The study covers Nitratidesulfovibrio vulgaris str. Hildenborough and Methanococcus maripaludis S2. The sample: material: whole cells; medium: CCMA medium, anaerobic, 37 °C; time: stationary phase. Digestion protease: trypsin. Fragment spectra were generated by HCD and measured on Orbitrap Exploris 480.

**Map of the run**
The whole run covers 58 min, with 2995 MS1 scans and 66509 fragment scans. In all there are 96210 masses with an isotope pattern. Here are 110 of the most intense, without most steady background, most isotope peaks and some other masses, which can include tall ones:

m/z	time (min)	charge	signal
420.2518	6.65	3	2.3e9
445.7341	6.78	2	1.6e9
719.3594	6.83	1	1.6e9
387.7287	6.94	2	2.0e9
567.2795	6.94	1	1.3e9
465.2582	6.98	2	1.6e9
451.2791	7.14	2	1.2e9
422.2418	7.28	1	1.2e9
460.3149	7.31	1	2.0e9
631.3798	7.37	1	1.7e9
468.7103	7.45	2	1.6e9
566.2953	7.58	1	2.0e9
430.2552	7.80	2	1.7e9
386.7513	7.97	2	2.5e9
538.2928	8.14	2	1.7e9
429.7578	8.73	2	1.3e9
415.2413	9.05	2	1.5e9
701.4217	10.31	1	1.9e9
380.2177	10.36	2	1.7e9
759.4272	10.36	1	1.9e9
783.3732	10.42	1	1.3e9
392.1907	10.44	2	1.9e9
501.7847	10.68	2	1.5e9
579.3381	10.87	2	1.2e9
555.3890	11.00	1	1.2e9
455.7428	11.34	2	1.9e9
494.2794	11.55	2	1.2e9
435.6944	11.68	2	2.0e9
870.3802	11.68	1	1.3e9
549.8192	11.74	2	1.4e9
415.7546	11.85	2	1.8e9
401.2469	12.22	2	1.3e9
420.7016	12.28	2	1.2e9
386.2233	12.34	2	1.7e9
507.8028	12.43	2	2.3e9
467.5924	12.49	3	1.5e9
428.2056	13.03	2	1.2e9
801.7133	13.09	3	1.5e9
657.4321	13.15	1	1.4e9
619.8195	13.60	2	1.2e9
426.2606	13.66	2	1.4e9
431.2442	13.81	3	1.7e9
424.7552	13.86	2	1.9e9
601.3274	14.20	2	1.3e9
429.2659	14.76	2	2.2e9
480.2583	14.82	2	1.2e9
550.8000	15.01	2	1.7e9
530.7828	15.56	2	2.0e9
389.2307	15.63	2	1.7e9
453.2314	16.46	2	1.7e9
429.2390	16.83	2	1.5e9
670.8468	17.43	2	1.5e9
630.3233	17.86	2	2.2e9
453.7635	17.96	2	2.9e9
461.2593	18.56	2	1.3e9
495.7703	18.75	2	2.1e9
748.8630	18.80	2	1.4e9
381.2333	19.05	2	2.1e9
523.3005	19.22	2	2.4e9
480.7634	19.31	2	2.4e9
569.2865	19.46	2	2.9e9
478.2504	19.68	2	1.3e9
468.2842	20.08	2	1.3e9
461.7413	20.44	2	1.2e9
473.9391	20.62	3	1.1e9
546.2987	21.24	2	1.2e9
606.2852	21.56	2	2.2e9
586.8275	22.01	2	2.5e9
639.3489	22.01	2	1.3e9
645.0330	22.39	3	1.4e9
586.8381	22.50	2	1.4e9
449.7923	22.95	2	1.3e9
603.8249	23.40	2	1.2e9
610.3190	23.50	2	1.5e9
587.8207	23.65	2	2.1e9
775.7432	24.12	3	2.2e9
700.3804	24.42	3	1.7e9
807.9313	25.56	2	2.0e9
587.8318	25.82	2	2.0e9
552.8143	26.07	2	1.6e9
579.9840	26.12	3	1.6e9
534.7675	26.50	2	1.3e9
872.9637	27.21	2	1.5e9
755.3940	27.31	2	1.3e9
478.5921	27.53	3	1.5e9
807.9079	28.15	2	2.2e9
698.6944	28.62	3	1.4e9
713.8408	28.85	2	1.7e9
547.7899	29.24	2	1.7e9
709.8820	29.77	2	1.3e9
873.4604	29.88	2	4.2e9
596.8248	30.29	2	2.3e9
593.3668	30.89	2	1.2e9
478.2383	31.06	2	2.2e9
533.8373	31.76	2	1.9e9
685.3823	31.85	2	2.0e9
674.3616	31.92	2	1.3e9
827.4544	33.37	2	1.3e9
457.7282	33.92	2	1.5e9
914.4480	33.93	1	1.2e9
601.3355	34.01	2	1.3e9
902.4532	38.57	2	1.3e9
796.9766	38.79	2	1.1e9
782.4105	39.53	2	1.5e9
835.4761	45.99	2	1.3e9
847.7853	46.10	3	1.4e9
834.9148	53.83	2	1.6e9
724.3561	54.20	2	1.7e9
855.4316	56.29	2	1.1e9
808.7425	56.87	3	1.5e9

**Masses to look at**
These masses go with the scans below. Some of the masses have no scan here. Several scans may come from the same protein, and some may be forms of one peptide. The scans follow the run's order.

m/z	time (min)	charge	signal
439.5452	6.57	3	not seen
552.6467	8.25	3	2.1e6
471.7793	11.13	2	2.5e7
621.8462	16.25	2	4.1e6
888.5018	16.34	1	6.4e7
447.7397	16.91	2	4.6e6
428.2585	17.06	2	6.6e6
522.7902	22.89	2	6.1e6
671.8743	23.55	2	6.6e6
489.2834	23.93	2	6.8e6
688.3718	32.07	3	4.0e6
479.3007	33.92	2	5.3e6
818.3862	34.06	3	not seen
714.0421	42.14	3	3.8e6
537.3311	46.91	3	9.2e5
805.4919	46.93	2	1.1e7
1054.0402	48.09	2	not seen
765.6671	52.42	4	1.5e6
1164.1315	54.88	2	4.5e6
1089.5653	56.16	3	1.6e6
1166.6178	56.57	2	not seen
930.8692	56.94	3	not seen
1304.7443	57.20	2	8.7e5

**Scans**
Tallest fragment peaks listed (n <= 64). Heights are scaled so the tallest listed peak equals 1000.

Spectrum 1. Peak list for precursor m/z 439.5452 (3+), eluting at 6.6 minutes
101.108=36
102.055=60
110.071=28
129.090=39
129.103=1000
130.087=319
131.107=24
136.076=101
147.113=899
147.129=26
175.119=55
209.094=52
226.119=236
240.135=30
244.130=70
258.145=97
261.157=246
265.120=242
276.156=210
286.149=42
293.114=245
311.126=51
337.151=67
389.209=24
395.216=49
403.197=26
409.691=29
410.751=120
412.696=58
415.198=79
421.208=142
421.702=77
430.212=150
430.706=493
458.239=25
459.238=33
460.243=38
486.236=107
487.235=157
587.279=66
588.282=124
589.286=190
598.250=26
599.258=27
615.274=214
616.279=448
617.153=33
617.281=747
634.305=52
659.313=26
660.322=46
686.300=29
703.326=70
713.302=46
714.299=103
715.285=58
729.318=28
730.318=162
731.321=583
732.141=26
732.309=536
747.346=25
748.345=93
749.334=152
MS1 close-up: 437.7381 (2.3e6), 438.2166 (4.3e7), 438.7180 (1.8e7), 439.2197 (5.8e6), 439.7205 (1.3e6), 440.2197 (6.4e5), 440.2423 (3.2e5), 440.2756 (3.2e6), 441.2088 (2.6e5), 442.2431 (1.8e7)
Peptide: unknown

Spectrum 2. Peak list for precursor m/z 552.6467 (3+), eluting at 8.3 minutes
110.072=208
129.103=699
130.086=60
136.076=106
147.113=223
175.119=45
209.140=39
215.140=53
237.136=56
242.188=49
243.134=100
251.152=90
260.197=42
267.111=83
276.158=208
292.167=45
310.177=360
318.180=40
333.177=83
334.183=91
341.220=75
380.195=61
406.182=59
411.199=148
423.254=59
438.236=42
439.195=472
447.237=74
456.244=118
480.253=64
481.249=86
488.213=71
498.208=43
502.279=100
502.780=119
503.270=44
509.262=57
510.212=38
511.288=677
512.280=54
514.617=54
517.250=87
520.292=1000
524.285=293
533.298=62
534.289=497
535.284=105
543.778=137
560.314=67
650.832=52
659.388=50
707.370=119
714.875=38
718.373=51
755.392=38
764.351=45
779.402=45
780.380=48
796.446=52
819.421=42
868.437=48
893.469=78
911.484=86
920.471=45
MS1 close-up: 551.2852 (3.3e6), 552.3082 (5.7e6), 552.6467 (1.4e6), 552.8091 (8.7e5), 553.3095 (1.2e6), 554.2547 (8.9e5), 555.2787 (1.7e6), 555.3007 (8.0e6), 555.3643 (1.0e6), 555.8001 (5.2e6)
Peptide: LKIEHTHHVLSNAR isolated at M+1
How sure: 90%
Close rivals: none
Ions assigned: 110.072 immonium H, 707.370 y12++, 447.237 y4, 560.314 y5, 509.262 y9-NH3++, 514.617 y13+++, 650.832 y11++, 796.446 y7, 659.388 y6, 242.188 b2, 175.119 y1

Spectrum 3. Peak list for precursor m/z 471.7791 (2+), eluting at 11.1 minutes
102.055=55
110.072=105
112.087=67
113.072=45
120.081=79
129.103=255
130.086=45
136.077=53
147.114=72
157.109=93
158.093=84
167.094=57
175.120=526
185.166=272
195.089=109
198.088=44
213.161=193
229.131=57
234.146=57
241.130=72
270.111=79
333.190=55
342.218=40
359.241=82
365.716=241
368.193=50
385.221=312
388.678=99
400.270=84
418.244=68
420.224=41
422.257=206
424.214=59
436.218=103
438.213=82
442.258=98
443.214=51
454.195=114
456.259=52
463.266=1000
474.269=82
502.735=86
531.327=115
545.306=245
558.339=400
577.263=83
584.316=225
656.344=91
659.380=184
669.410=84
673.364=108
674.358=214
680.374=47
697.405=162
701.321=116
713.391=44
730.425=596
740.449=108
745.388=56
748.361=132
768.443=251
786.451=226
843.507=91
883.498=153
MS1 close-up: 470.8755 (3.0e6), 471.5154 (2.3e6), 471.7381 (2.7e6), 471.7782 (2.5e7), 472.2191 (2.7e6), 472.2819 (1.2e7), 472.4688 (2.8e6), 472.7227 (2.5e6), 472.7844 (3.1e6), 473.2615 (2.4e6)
Peptide: RLDAQLAR
How sure: 99%
Close rivals: none
Ions assigned: 463.266 parent-NH3++, 175.120 y1, 558.339 y5, 385.221 b3, 768.443 b7, 786.451 y7, 584.316 b5, 697.405 b6, 740.449 a7, 673.364 y6, 157.109 y1-H2O, 656.344 y6-NH3, 669.410 a6, 158.093 y1-NH3, 359.241 y3, 112.087 immonium R-NH3, 229.131 y2-NH3, 456.259 b4, 368.193 b3-NH3, 680.374 b6-NH3, 342.218 y3-NH3
Likely also present: VLAQLKDR/2 at m/z 471.79, with 213.161 b2, 418.244 y3, 531.327 y4, 730.425 y6, 843.507 y7

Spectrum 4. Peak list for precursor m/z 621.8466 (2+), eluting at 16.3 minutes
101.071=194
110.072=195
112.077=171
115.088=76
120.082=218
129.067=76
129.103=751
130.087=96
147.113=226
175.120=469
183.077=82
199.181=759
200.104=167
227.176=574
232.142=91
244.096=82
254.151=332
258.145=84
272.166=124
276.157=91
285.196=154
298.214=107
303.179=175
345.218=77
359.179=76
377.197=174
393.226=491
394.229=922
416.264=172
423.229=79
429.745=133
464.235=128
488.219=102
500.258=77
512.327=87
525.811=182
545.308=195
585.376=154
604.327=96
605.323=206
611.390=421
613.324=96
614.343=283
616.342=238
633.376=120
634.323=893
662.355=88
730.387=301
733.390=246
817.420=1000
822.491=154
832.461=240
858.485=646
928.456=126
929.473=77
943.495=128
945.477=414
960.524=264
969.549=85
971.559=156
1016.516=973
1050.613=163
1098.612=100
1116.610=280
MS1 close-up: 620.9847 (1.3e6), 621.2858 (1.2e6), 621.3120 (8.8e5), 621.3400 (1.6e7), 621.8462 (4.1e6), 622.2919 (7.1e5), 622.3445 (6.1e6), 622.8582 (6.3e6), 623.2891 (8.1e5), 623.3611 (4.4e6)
Peptide: LLAQSNAEIAGR
How sure: 99%
Close rivals: none
Ions assigned: 817.420 y8, 1016.516 y10, 199.181 a2, 227.176 b2, 175.120 y1, 945.477 y9, 730.387 y7, 616.342 y6, 545.308 y5, 101.071 immonium Q, 303.179 y3, 416.264 y4, 464.235 y9-H2O++, 928.456 y9-NH3, 298.214 b3, 232.142 y2

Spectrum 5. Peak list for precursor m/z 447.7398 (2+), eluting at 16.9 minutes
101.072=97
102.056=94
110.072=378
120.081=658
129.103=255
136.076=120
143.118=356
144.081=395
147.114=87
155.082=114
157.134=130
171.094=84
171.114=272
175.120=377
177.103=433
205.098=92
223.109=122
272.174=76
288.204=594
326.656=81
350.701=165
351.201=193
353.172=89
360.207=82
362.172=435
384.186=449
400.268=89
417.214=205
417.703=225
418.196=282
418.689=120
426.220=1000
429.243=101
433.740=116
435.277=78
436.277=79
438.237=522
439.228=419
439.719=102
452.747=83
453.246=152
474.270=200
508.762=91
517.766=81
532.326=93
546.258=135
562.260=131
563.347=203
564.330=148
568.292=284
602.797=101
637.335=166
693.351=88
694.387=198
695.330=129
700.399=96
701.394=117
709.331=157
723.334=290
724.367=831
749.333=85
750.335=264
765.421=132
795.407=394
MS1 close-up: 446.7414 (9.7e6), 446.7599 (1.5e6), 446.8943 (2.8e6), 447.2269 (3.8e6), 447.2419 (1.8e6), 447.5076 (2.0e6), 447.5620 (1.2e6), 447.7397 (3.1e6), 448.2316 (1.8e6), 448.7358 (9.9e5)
Peptide: VASYADLR
How sure: 99%
Close rivals: none
Ions assigned: 724.367 y6, 288.204 y2, 439.228 parent-NH3++, 795.407 y7, 175.120 y1, 143.118 a2, 171.114 b2, 474.270 y4, 637.335 y5, 136.076 immonium Y

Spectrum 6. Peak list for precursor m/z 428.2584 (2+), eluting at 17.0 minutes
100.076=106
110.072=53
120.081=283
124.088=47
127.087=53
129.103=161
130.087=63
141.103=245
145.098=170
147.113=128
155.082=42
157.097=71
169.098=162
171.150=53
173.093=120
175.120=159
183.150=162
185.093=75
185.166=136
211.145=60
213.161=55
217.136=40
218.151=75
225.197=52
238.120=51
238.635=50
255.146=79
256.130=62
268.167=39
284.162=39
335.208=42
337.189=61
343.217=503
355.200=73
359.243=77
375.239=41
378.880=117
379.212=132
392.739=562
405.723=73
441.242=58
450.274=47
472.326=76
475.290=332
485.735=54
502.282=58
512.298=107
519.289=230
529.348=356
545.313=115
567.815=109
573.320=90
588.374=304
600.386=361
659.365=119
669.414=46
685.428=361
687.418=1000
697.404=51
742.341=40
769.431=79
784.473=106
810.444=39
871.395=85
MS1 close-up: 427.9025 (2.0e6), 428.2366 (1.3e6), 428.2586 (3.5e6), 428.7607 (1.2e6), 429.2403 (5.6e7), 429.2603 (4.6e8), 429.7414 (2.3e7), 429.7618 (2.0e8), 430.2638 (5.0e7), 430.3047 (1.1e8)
Peptide: APSAGLALR
How sure: 99%
Close rivals: none
Ions assigned: 687.418 y7, 392.739 y8++, 600.386 y6, 529.348 y5, 141.103 a2, 169.098 b2, 175.120 y1, 784.473 y8, 359.243 y3, 472.326 y4, 256.130 b3, 238.120 b3-H2O, 669.414 y7-H2O, 335.208 y7-H2O++

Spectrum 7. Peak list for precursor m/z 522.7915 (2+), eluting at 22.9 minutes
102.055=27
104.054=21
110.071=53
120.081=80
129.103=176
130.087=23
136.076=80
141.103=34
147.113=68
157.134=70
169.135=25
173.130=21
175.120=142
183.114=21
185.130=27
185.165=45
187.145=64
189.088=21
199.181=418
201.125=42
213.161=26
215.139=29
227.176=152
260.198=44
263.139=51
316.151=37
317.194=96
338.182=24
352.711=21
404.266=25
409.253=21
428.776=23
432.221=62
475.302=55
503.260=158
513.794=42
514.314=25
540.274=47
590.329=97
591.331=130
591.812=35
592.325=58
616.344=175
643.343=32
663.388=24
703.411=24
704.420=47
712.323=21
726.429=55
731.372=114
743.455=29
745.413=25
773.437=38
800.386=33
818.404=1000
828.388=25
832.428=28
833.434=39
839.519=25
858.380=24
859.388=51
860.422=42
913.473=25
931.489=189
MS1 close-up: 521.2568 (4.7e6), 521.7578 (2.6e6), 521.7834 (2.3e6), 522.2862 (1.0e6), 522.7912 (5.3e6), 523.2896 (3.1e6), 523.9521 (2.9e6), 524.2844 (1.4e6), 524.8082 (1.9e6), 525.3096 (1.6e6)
Peptide: ILSDLADAAR
How sure: 99%
Close rivals: none
Ions assigned: 818.404 y8, 199.181 a2, 931.489 y9, 616.344 y6, 503.260 y5, 227.176 b2, 175.120 y1, 731.372 y7, 317.194 y3, 157.134 internal LA-CO, 432.221 y4, 201.125 internal LS, 316.151 internal LSD, 800.386 y8-H2O, 185.130 internal LA, 913.473 y9-H2O, 183.114 internal LS-H2O, 173.130 internal LS-CO

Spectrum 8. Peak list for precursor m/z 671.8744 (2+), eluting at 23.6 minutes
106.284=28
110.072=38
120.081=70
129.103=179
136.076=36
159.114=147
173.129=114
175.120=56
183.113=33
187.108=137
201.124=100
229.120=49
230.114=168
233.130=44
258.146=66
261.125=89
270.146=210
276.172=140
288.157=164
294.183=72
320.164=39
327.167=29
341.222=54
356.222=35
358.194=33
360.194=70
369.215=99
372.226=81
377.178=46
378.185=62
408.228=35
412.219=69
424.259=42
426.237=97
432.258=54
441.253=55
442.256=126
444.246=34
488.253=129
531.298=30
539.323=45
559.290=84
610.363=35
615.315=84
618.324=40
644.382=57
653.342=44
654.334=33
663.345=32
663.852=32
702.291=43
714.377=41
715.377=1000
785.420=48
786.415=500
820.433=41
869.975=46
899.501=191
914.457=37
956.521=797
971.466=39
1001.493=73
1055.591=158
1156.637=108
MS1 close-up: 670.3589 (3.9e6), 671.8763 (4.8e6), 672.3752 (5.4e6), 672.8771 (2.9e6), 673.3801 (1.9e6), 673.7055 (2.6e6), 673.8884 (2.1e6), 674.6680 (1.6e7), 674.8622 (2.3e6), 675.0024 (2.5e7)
Peptide: SVTVGLAPGESGLR
How sure: 99%
Close rivals: none
Ions assigned: 715.377 y7, 956.521 y10, 786.415 y8, 270.146 b3-H2O, 899.501 y9, 288.157 b3, 1055.591 y11, 159.114 a2, 187.108 b2, 173.129 internal VT-CO, 1156.637 y12, 201.124 internal VT, 369.215 b4-H2O, 426.237 b5-H2O, 258.146 internal TVG, 175.120 y1, 341.222 internal VGLA, 432.258 y4, 539.323 b6-H2O, 618.324 y6, 610.363 b7-H2O, 444.246 b5, 183.113 internal VT-H2O, 358.194 y7++

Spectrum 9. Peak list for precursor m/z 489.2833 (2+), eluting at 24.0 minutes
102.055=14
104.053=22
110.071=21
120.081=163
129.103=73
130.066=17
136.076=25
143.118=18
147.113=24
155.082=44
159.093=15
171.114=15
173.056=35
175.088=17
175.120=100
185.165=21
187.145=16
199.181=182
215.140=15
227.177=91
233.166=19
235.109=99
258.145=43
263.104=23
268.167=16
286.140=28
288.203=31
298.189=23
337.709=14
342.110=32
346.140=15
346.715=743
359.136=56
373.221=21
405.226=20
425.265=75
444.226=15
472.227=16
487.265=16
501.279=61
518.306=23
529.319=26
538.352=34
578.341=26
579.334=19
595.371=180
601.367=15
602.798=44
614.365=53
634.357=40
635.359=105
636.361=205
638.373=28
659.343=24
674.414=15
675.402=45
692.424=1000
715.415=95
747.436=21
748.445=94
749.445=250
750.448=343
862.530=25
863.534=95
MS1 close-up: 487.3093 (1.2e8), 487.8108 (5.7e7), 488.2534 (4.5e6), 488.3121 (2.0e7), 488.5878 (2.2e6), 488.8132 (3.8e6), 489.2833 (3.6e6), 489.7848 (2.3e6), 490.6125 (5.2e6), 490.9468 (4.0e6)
Peptide: DGIPGIHLR
How sure: 99%
Close rivals: none
Ions assigned: 692.424 y6, 346.715 y6++, 595.371 y5, 175.120 y1, 425.265 y3, 675.402 y6-NH3, 155.082 internal PG, 258.145 a3, 173.056 b2, 538.352 y4, 288.203 y2, 286.140 b3, 578.341 y5-NH3, 862.530 y8, 298.189 y5++, 110.071 immonium H, 405.226 internal PGIH, 143.118 internal GI-CO, 268.167 internal GIP, 171.114 internal GI
Likely also present: DFTLQTPR/2 at m/z 489.26, with 263.104 b2, 373.221 y3, 501.279 y4, 614.365 y5, 715.415 y6

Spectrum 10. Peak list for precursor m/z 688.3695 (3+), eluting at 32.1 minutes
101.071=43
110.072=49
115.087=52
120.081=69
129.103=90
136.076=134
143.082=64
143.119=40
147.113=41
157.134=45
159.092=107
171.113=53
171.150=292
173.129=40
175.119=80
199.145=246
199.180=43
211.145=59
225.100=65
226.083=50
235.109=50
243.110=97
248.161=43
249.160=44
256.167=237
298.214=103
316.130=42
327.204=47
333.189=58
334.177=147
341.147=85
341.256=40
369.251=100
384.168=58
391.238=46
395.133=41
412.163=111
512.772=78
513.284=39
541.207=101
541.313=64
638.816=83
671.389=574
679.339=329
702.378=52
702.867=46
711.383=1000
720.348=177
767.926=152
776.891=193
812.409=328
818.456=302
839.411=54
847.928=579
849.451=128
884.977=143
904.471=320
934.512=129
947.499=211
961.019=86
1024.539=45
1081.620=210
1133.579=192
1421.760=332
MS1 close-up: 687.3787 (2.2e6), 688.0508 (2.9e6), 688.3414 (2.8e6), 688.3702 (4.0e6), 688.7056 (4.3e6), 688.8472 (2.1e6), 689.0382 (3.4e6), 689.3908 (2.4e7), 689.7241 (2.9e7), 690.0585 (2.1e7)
Peptide: AALLAALYHDTGRFPQYR
How sure: 99%
Close rivals: none
Ions assigned: 847.928 y14++, 812.409 y13++, 904.471 y15++, 256.167 b3, 776.891 y12++, 720.348 y11++, 136.076 immonium Y, 298.214 internal ALL, 369.251 b4, 961.019 y16++, 638.816 y10++, 175.119 y1, 512.772 y8++, 120.081 immonium F, 143.082 b2, 839.411 y14-NH3++, 115.087 a2, 110.072 immonium H, 1024.539 y8, 101.071 immonium Q, 341.256 a4

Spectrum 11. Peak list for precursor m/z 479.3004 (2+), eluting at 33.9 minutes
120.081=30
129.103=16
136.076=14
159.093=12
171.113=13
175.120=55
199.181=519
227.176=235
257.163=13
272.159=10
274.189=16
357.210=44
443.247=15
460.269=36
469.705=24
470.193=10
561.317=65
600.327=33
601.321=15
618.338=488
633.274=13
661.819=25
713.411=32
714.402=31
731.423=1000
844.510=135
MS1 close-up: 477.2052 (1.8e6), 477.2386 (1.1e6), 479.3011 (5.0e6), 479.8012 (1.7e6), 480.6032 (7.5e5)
Peptide: LLLGTWVR
How sure: 99%
Close rivals: none
Ions assigned: 731.423 y6, 199.181 a2, 618.338 y5, 227.176 b2, 844.510 y7, 561.317 y4, 175.120 y1, 357.210 y6-H2O++, 460.269 y3, 600.327 y5-H2O, 713.411 y6-H2O, 714.402 y6-NH3, 274.189 y2, 443.247 y3-NH3, 171.113 internal LG, 257.163 y2-NH3, 159.093 immonium W, 272.159 y4-H2O++

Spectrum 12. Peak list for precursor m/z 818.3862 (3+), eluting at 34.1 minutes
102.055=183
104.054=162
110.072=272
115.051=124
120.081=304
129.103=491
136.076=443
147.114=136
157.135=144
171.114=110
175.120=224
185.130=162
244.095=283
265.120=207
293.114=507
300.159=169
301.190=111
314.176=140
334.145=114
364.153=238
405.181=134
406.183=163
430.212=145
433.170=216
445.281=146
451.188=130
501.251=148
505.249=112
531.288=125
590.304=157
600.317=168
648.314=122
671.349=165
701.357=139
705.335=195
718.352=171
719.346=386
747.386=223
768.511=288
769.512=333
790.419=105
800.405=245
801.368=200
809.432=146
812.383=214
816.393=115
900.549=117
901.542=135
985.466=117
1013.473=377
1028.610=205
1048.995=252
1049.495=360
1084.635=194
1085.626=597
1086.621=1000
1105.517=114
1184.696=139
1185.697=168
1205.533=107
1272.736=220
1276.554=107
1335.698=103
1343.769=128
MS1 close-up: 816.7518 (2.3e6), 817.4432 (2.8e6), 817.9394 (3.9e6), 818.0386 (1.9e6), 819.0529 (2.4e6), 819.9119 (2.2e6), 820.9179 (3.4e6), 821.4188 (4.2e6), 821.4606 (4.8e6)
Peptide: GGELAGGLNTLGHAWEEDDGDLAR
How sure: 90%
Close rivals: none
Ions assigned: 1013.473 y19++, 1049.495 y20++ 13C, 244.095 b3, 110.072 immonium H, 1048.995 y20++, 175.120 y1, 812.383 parent-H2O+++, 102.055 immonium E, 531.288 y5, 115.051 b2, 1276.554 y11

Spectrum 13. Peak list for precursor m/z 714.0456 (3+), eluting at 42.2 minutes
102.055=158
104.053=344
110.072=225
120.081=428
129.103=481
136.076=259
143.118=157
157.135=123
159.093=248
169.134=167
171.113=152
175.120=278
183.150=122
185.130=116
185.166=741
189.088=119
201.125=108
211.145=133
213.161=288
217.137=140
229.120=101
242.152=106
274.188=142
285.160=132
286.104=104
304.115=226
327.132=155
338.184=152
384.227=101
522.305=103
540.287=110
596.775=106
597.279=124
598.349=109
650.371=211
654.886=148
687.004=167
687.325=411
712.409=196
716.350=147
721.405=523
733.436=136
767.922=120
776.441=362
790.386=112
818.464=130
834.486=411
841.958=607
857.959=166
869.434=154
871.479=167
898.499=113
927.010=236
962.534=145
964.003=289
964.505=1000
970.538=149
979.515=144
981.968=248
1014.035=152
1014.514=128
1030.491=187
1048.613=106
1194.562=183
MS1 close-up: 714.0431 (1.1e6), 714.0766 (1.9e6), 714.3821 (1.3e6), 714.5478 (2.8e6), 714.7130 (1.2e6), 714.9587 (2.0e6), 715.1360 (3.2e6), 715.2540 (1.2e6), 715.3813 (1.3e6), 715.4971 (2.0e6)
Peptide: ESAGLMQDLIALGGENIPRR
How sure: 90%
Close rivals: none
Ions assigned: 841.958 y15++, 776.441 y14++, 104.053 immonium M, 175.120 y1, 927.010 y17++, 712.409 y13++, 102.055 a1, 327.132 b4-H2O, 654.886 y12++, 962.534 y18++, 767.922 y14-NH3++, 189.088 a2, 898.499 y8, 598.349 y11++, 242.152 internal AGL
Likely also present: TSDIAGDGTTTATILAQAIYR/3 at m/z 713.70, with 304.115 b3, 338.184 y2, 522.305 y4, 721.405 y6, 834.486 y7, 1048.613 y9

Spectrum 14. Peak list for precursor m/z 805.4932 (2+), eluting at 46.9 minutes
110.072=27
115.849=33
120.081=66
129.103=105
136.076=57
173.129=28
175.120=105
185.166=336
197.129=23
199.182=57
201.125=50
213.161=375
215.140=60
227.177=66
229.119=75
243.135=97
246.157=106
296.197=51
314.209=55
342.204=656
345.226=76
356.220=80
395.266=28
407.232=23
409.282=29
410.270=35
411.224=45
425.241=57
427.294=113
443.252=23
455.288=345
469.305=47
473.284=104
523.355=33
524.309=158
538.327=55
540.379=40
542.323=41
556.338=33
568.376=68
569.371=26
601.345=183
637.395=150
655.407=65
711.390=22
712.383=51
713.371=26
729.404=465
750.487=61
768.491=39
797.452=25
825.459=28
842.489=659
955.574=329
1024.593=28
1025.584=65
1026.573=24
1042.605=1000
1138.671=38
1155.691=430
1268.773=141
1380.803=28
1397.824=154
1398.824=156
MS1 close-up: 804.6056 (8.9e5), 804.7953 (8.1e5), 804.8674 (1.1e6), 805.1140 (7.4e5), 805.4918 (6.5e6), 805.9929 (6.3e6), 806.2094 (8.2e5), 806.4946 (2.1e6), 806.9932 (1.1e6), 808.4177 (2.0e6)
Peptide: IVELLSLIQQQVAR
How sure: 99%
Close rivals: none
Ions assigned: 1042.605 y9, 842.489 y7, 342.204 b3, 729.404 y6, 1155.691 y10, 213.161 b2, 455.288 b4, 185.166 a2, 955.574 y8, 601.345 y5, 1398.824 y12 13C, 1397.824 y12, 637.395 b6-H2O, 1268.773 y11, 427.294 a4, 246.157 y2, 175.120 y1, 473.284 y4, 243.135 internal EL, 356.220 internal ELL, 345.226 y3, 229.119 internal VE, 568.376 b5, 227.177 internal LL, 655.407 b6, 1025.584 y9-NH3, 215.140 internal EL-CO, 199.182 internal LL-CO, 314.209 a3, 712.383 y6-NH3, 201.125 internal LS, 540.379 a5, 768.491 b7, 1138.671 y10-NH3, 825.459 y7-NH3, 1380.803 y12-NH3, 1024.593 y9-H2O, 173.129 internal LS-CO, 443.252 internal ELLS

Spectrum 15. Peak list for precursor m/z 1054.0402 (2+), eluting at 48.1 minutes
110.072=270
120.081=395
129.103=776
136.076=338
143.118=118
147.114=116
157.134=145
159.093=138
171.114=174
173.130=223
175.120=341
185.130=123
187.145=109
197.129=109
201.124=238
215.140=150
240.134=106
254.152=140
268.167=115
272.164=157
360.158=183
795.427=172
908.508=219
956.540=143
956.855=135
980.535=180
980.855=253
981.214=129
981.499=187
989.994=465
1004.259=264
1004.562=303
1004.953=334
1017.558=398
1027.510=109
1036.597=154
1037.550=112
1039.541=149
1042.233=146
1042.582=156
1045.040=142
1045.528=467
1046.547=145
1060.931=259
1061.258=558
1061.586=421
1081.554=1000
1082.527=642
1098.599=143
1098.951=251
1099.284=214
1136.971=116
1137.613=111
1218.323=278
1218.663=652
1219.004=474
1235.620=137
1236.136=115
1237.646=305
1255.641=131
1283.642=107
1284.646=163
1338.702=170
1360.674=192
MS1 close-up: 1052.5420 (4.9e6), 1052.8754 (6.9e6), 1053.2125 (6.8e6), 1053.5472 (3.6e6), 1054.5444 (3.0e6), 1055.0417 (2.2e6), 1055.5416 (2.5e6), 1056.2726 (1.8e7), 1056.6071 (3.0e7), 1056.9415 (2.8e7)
Peptide: no peptide assigned

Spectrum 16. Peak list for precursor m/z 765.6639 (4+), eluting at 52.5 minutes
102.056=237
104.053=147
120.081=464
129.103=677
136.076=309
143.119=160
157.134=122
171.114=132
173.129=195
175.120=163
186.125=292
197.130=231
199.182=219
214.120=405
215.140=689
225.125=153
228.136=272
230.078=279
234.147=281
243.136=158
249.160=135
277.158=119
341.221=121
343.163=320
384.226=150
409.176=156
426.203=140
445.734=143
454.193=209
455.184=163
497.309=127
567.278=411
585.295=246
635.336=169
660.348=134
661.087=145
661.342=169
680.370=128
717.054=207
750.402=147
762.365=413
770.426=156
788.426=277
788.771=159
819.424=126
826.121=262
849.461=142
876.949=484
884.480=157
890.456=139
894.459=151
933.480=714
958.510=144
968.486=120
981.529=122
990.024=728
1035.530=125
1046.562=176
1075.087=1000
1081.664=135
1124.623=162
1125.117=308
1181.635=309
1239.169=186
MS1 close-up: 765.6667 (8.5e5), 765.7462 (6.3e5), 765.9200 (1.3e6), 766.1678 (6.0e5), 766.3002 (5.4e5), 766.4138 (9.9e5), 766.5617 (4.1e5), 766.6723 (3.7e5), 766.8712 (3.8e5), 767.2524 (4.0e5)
Peptide: ELDNLINVGIIIDDYKDLLKGEGAVDSK
How sure: 99%
Close rivals: none
Ions assigned: 1075.087 y20++, 990.024 y18++, 933.480 y17++, 215.140 a2, 129.103 y1-H2O, 876.949 y16++, 762.365 y8, 567.278 b5-H2O, 214.120 internal NV, 343.163 internal LDN, 136.076 immonium Y, 1181.635 y22++, 1125.117 y21++ 13C, 186.125 internal KG, 234.147 y2, 230.078 internal DN, 228.136 internal NL, 585.295 b5, 102.056 a1, 454.193 b4-H2O, 717.054 y20+++, 1046.562 y19++, 455.184 b4-NH3, 1124.623 y21++, 143.119 internal GI-CO, 243.136 b2, 225.125 b2-H2O, 894.459 b8-NH3, 384.226 internal INVG, 445.734 y9++, 890.456 y9, 660.348 y18+++, 171.114 internal GI, 680.370 y13++, 819.424 y15++, 341.221 internal NLI, 968.486 b9

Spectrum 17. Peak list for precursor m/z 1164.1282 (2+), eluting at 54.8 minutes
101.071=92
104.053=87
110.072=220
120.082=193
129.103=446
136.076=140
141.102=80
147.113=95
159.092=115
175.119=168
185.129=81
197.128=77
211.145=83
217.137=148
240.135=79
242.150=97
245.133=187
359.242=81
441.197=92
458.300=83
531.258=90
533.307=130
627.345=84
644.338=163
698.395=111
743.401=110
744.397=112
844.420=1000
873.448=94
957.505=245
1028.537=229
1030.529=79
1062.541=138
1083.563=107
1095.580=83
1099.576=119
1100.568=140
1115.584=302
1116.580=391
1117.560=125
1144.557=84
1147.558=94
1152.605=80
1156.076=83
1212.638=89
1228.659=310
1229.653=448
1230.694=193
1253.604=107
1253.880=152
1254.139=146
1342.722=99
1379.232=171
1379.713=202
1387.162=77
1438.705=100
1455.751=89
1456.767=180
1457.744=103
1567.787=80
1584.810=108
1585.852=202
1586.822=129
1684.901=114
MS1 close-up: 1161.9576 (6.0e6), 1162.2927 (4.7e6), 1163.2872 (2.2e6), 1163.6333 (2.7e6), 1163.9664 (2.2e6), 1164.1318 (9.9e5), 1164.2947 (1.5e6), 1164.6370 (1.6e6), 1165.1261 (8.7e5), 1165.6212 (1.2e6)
Peptide: MLAASGLVENILSALPASDDIAR
How sure: 99%
Close rivals: none
Ions assigned: 844.420 y8, 1229.653 y12 13C, 1116.580 y11 13C, 1228.659 y12, 1115.584 y11, 957.505 y9, 1028.537 y10, 245.133 b2, 175.119 y1, 644.338 b7, 217.137 a2, 1099.576 b11, 743.401 b8, 1584.810 y15, 531.258 b6, 104.053 immonium M, 359.242 y3, 1567.787 y15-NH3

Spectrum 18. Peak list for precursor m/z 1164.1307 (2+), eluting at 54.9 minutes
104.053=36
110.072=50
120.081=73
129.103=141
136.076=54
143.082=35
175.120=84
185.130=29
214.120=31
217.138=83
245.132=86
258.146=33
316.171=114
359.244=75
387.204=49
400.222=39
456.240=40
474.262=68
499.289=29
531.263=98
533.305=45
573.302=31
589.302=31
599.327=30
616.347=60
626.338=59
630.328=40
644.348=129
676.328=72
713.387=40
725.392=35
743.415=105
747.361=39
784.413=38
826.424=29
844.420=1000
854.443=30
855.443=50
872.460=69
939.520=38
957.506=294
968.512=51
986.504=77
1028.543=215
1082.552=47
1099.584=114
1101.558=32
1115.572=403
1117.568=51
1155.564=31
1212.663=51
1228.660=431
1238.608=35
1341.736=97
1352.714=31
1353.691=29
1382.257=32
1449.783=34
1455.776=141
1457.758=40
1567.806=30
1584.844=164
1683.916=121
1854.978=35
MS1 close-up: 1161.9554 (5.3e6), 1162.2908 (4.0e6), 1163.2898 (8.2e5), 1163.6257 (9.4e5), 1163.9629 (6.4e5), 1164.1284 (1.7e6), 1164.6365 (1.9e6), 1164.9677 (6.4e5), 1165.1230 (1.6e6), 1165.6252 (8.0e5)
The same precursor as scan 17 and at about the same time. The peaks in common include that scan's y1, y3, y8, y9, y10, y11, y12 and y15.
Peptide: MLAASGLVENILSALPASDDIAR
How sure: 99%
Close rivals: none
Ions assigned: 844.420 y8, 1228.660 y12, 1115.572 y11, 957.506 y9, 1028.543 y10, 1584.844 y15, 1455.776 y14, 644.348 b7, 1683.916 y16, 316.171 b3, 1099.584 b11, 743.415 b8, 531.263 b6, 1341.736 y13, 245.132 b2, 175.120 y1, 217.138 a2, 986.504 b10, 359.244 y3, 676.328 y6, 872.460 b9, 474.262 y4, 616.347 a7, 626.338 b7-H2O, 1212.663 b12, 387.204 b4, 1082.552 b11-NH3, 747.361 y7, 784.413 y15-NH3++, 104.053 immonium M, 143.082 internal AA, 258.146 internal SGL, 589.302 y5, 1352.714 b14-H2O, 854.443 b9-H2O, 1567.806 y15-NH3, 826.424 y8-H2O, 185.130 internal LA

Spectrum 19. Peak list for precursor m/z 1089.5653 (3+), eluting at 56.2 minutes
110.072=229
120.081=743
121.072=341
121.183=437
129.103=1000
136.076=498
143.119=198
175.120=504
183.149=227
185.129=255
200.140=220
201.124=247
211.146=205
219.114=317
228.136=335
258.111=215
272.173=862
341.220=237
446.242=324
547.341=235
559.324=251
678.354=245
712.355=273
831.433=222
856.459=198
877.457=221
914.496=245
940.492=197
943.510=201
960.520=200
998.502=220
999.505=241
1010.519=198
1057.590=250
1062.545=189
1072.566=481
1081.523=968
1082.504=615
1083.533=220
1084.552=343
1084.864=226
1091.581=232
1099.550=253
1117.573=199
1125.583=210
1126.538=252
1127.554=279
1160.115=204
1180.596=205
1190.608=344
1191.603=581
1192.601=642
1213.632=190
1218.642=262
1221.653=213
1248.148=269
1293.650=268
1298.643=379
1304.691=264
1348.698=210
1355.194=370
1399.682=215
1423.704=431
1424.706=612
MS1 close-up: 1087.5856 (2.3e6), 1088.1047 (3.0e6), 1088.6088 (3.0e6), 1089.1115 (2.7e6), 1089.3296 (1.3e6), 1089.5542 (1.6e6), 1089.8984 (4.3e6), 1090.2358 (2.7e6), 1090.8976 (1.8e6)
Peptide: AFINILTNAIEALEGTATPSINVQASHDAER
How sure: 90%
Close rivals: none
Ions assigned: 120.081 immonium F, 1424.706 y13 13C, 175.120 y1, 1423.704 y13, 1190.608 y23++, 446.242 b4, 219.114 b2, 712.355 y13++, 1126.538 y10, 559.324 b5, 110.072 immonium H, 998.502 y19++

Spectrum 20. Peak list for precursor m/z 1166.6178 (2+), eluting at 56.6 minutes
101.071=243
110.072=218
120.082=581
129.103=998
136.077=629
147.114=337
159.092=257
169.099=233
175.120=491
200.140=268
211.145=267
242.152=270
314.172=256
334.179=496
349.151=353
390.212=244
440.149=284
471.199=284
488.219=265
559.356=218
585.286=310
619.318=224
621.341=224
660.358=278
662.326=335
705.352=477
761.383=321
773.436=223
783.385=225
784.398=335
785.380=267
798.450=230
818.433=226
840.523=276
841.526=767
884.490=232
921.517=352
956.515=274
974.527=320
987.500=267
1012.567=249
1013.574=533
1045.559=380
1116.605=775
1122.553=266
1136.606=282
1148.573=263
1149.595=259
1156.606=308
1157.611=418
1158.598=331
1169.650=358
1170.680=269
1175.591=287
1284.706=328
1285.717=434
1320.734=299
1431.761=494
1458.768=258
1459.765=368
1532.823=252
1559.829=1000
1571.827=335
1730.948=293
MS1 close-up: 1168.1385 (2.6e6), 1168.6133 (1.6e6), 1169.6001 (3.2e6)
Peptide: NAYIEAVLDNIAAGVISLDASGR
How sure: 99%
Close rivals: none
Ions assigned: 1116.605 y12, 136.077 immonium Y, 175.120 y1, 705.352 y7, 1157.611 parent-H2O++, 1045.559 y11, 1459.765 y15 13C, 349.151 b3, 662.326 b6, 1571.827 y16, 761.383 b7, 974.527 y10, 956.515 y10-H2O, 488.219 y5-NH3, 1458.768 y15, 314.172 internal IEA, 390.212 y4, 818.433 y8

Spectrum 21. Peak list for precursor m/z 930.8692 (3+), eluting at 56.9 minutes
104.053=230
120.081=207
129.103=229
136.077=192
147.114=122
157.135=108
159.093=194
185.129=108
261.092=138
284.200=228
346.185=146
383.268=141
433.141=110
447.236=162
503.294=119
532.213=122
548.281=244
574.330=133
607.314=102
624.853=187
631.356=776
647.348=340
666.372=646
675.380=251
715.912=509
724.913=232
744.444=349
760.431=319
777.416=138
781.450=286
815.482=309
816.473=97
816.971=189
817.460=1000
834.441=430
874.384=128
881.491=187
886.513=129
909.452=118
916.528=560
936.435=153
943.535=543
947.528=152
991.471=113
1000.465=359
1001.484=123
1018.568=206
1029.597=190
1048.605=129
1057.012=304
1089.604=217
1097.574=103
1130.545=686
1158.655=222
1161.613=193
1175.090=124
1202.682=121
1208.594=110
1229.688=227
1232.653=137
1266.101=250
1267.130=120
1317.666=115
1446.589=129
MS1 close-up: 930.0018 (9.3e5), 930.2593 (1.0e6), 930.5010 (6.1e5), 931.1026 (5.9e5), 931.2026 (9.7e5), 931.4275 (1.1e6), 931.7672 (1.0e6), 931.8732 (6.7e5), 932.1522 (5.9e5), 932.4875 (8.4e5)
Peptide: LGTPPRDVLVAETVLAEIVGLVTTGGGR
How sure: 99%
Close rivals: none
Ions assigned: 817.460 y9, 666.372 b13-H2O++, 916.528 y10, 715.912 b14-H2O++, 647.348 y7, 760.431 y8, 781.450 b15++, 675.380 b13++, 548.281 y6, 724.913 b14++, 284.200 internal LVA, 1229.688 y13, 1158.655 y12, 1029.597 y11, 816.971 b16++, 624.853 b12++, 881.491 b17++, 447.236 y5, 346.185 y4, 383.268 internal VLVA, 1048.605 b10, 1202.682 y24-H2O++, 185.129 internal LA, 157.135 internal LA-CO

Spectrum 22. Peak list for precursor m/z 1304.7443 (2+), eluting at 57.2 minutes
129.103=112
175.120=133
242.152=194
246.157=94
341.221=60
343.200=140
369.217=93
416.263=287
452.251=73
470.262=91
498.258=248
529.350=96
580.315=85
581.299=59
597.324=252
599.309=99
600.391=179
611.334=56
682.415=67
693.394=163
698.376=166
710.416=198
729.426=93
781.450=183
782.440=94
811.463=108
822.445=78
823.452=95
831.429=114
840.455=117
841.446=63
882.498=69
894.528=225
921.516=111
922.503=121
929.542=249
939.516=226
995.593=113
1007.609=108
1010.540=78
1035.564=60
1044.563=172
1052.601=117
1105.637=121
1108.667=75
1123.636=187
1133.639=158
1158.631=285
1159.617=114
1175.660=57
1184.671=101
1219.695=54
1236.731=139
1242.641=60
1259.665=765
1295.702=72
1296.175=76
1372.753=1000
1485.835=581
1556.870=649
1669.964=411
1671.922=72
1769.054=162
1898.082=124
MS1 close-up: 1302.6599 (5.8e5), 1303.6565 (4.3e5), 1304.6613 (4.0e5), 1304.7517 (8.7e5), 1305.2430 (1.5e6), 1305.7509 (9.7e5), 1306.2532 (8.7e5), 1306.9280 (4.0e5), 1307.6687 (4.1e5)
Peptide: LQTPTGLEVLAIITNDSLEALGLAR
How sure: 98%
Close rivals: none
Ions assigned: 1372.753 y13, 1259.665 y12, 1556.870 y15, 1485.835 y14, 1669.964 y16, 416.263 y4, 1158.631 y11, 597.324 internal PTGLEV, 929.542 y9, 498.258 internal PTGLE, 939.516 b9, 242.152 b2, 1123.636 b11, 600.391 y6, 1044.563 y10, 693.394 b7-H2O, 1769.054 y17, 1133.639 y22++, 343.200 b3, 1236.731 b12, 175.120 y1, 1898.082 y18, 1105.637 b11-H2O, 922.503 b9-NH3, 1052.601 b10, 840.455 b8, 921.516 b9-H2O, 529.350 y5, 246.157 y2, 369.217 internal PTGL, 729.426 y7, 580.315 b6-H2O, 822.445 b8-H2O, 1242.641 y12-NH3, 1035.564 b10-NH3, 581.299 b6-NH3, 1175.660 y23-NH3++, 1219.695 b12-NH3

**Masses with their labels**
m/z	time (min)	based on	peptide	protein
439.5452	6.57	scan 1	no label	-
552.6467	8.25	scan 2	LKIEHTHHVLSNAR isolated at M+1	HD domain protein (Q72CC7)
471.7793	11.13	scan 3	RLDAQLAR	Histidine kinase A domain protein (Q726Z2)
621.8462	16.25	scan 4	LLAQSNAEIAGR	histidine kinase (Q727C4)
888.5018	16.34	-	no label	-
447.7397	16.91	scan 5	VASYADLR	HD domain protein (Q72CC7)
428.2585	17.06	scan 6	APSAGLALR	Histidine kinase A domain protein (Q726Z2)
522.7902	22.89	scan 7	ILSDLADAAR	HD domain protein (Q72CC7)
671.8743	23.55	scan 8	SVTVGLAPGESGLR	Histidine kinase A domain protein (Q726Z2)
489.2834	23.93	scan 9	DGIPGIHLR	Histidine kinase A domain protein (Q726Z2)
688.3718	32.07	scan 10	AALLAALYHDTGRFPQYR	HD domain protein (Q72CC7)
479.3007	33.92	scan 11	LLLGTWVR	HD domain protein (Q72CC7)
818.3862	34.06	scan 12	GGELAGGLNTLGHAWEEDDGDLAR	Histidine kinase A domain protein (Q726Z2)
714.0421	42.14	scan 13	ESAGLMQDLIALGGENIPRR	Histidine kinase A domain protein (Q726Z2)
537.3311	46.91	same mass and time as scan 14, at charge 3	IVELLSLIQQQVAR	Histidine kinase A domain protein (Q726Z2)
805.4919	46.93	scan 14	IVELLSLIQQQVAR	Histidine kinase A domain protein (Q726Z2)
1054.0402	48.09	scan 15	no label	-
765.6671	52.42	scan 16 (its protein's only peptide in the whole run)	ELDNLINVGIIIDDYKDLLKGEGAVDSK	Conserved hypothetical archaeal protein (Q6LXT4) (rests on one peptide)
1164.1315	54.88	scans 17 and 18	MLAASGLVENILSALPASDDIAR	HD domain protein (Q72CC7)
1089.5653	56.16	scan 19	AFINILTNAIEALEGTATPSINVQASHDAER	histidine kinase (Q727C4)
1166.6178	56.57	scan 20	NAYIEAVLDNIAAGVISLDASGR	histidine kinase (Q727C4)
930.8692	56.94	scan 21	LGTPPRDVLVAETVLAEIVGLVTTGGGR	Molybdenum-pterin binding domain protein/site-specific recombinase, phage integrase family (Q72E08)
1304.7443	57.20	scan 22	LQTPTGLEVLAIITNDSLEALGLAR	Molybdenum-pterin binding domain protein/site-specific recombinase, phage integrase family (Q72E08)

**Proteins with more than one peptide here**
- Scans 2, 5, 7, 10, 11, 17 and 18: 6 peptides of HD domain protein (DVU_1356, Q72CC7, Nitratidesulfovibrio vulgaris). These scans cover residues 35-48, 63-80, 195-202, 209-216, 226-248 and 253-262 of its 267 residues.
- Scans 3, 6, 8, 9, 12, 13 and 14: 7 peptides of Histidine kinase A domain protein (DVU_2964, Q726Z2, Nitratidesulfovibrio vulgaris). These scans cover residues 27-46, 49-86, 103-125, 152-160 and 175-182 of its 219 residues.
- Scans 4, 19 and 20: 3 peptides of histidine kinase (DVU_2931, Q727C4, Nitratidesulfovibrio vulgaris). These scans cover residues 380-414 and 632-662 of its 733 residues.
- Scans 21 and 22: 2 peptides of Molybdenum-pterin binding domain protein/site-specific recombinase, phage integrase family (DVU_0771, Q72E08, Nitratidesulfovibrio vulgaris). These scans cover residues 96-123 and 243-267 of its 356 residues.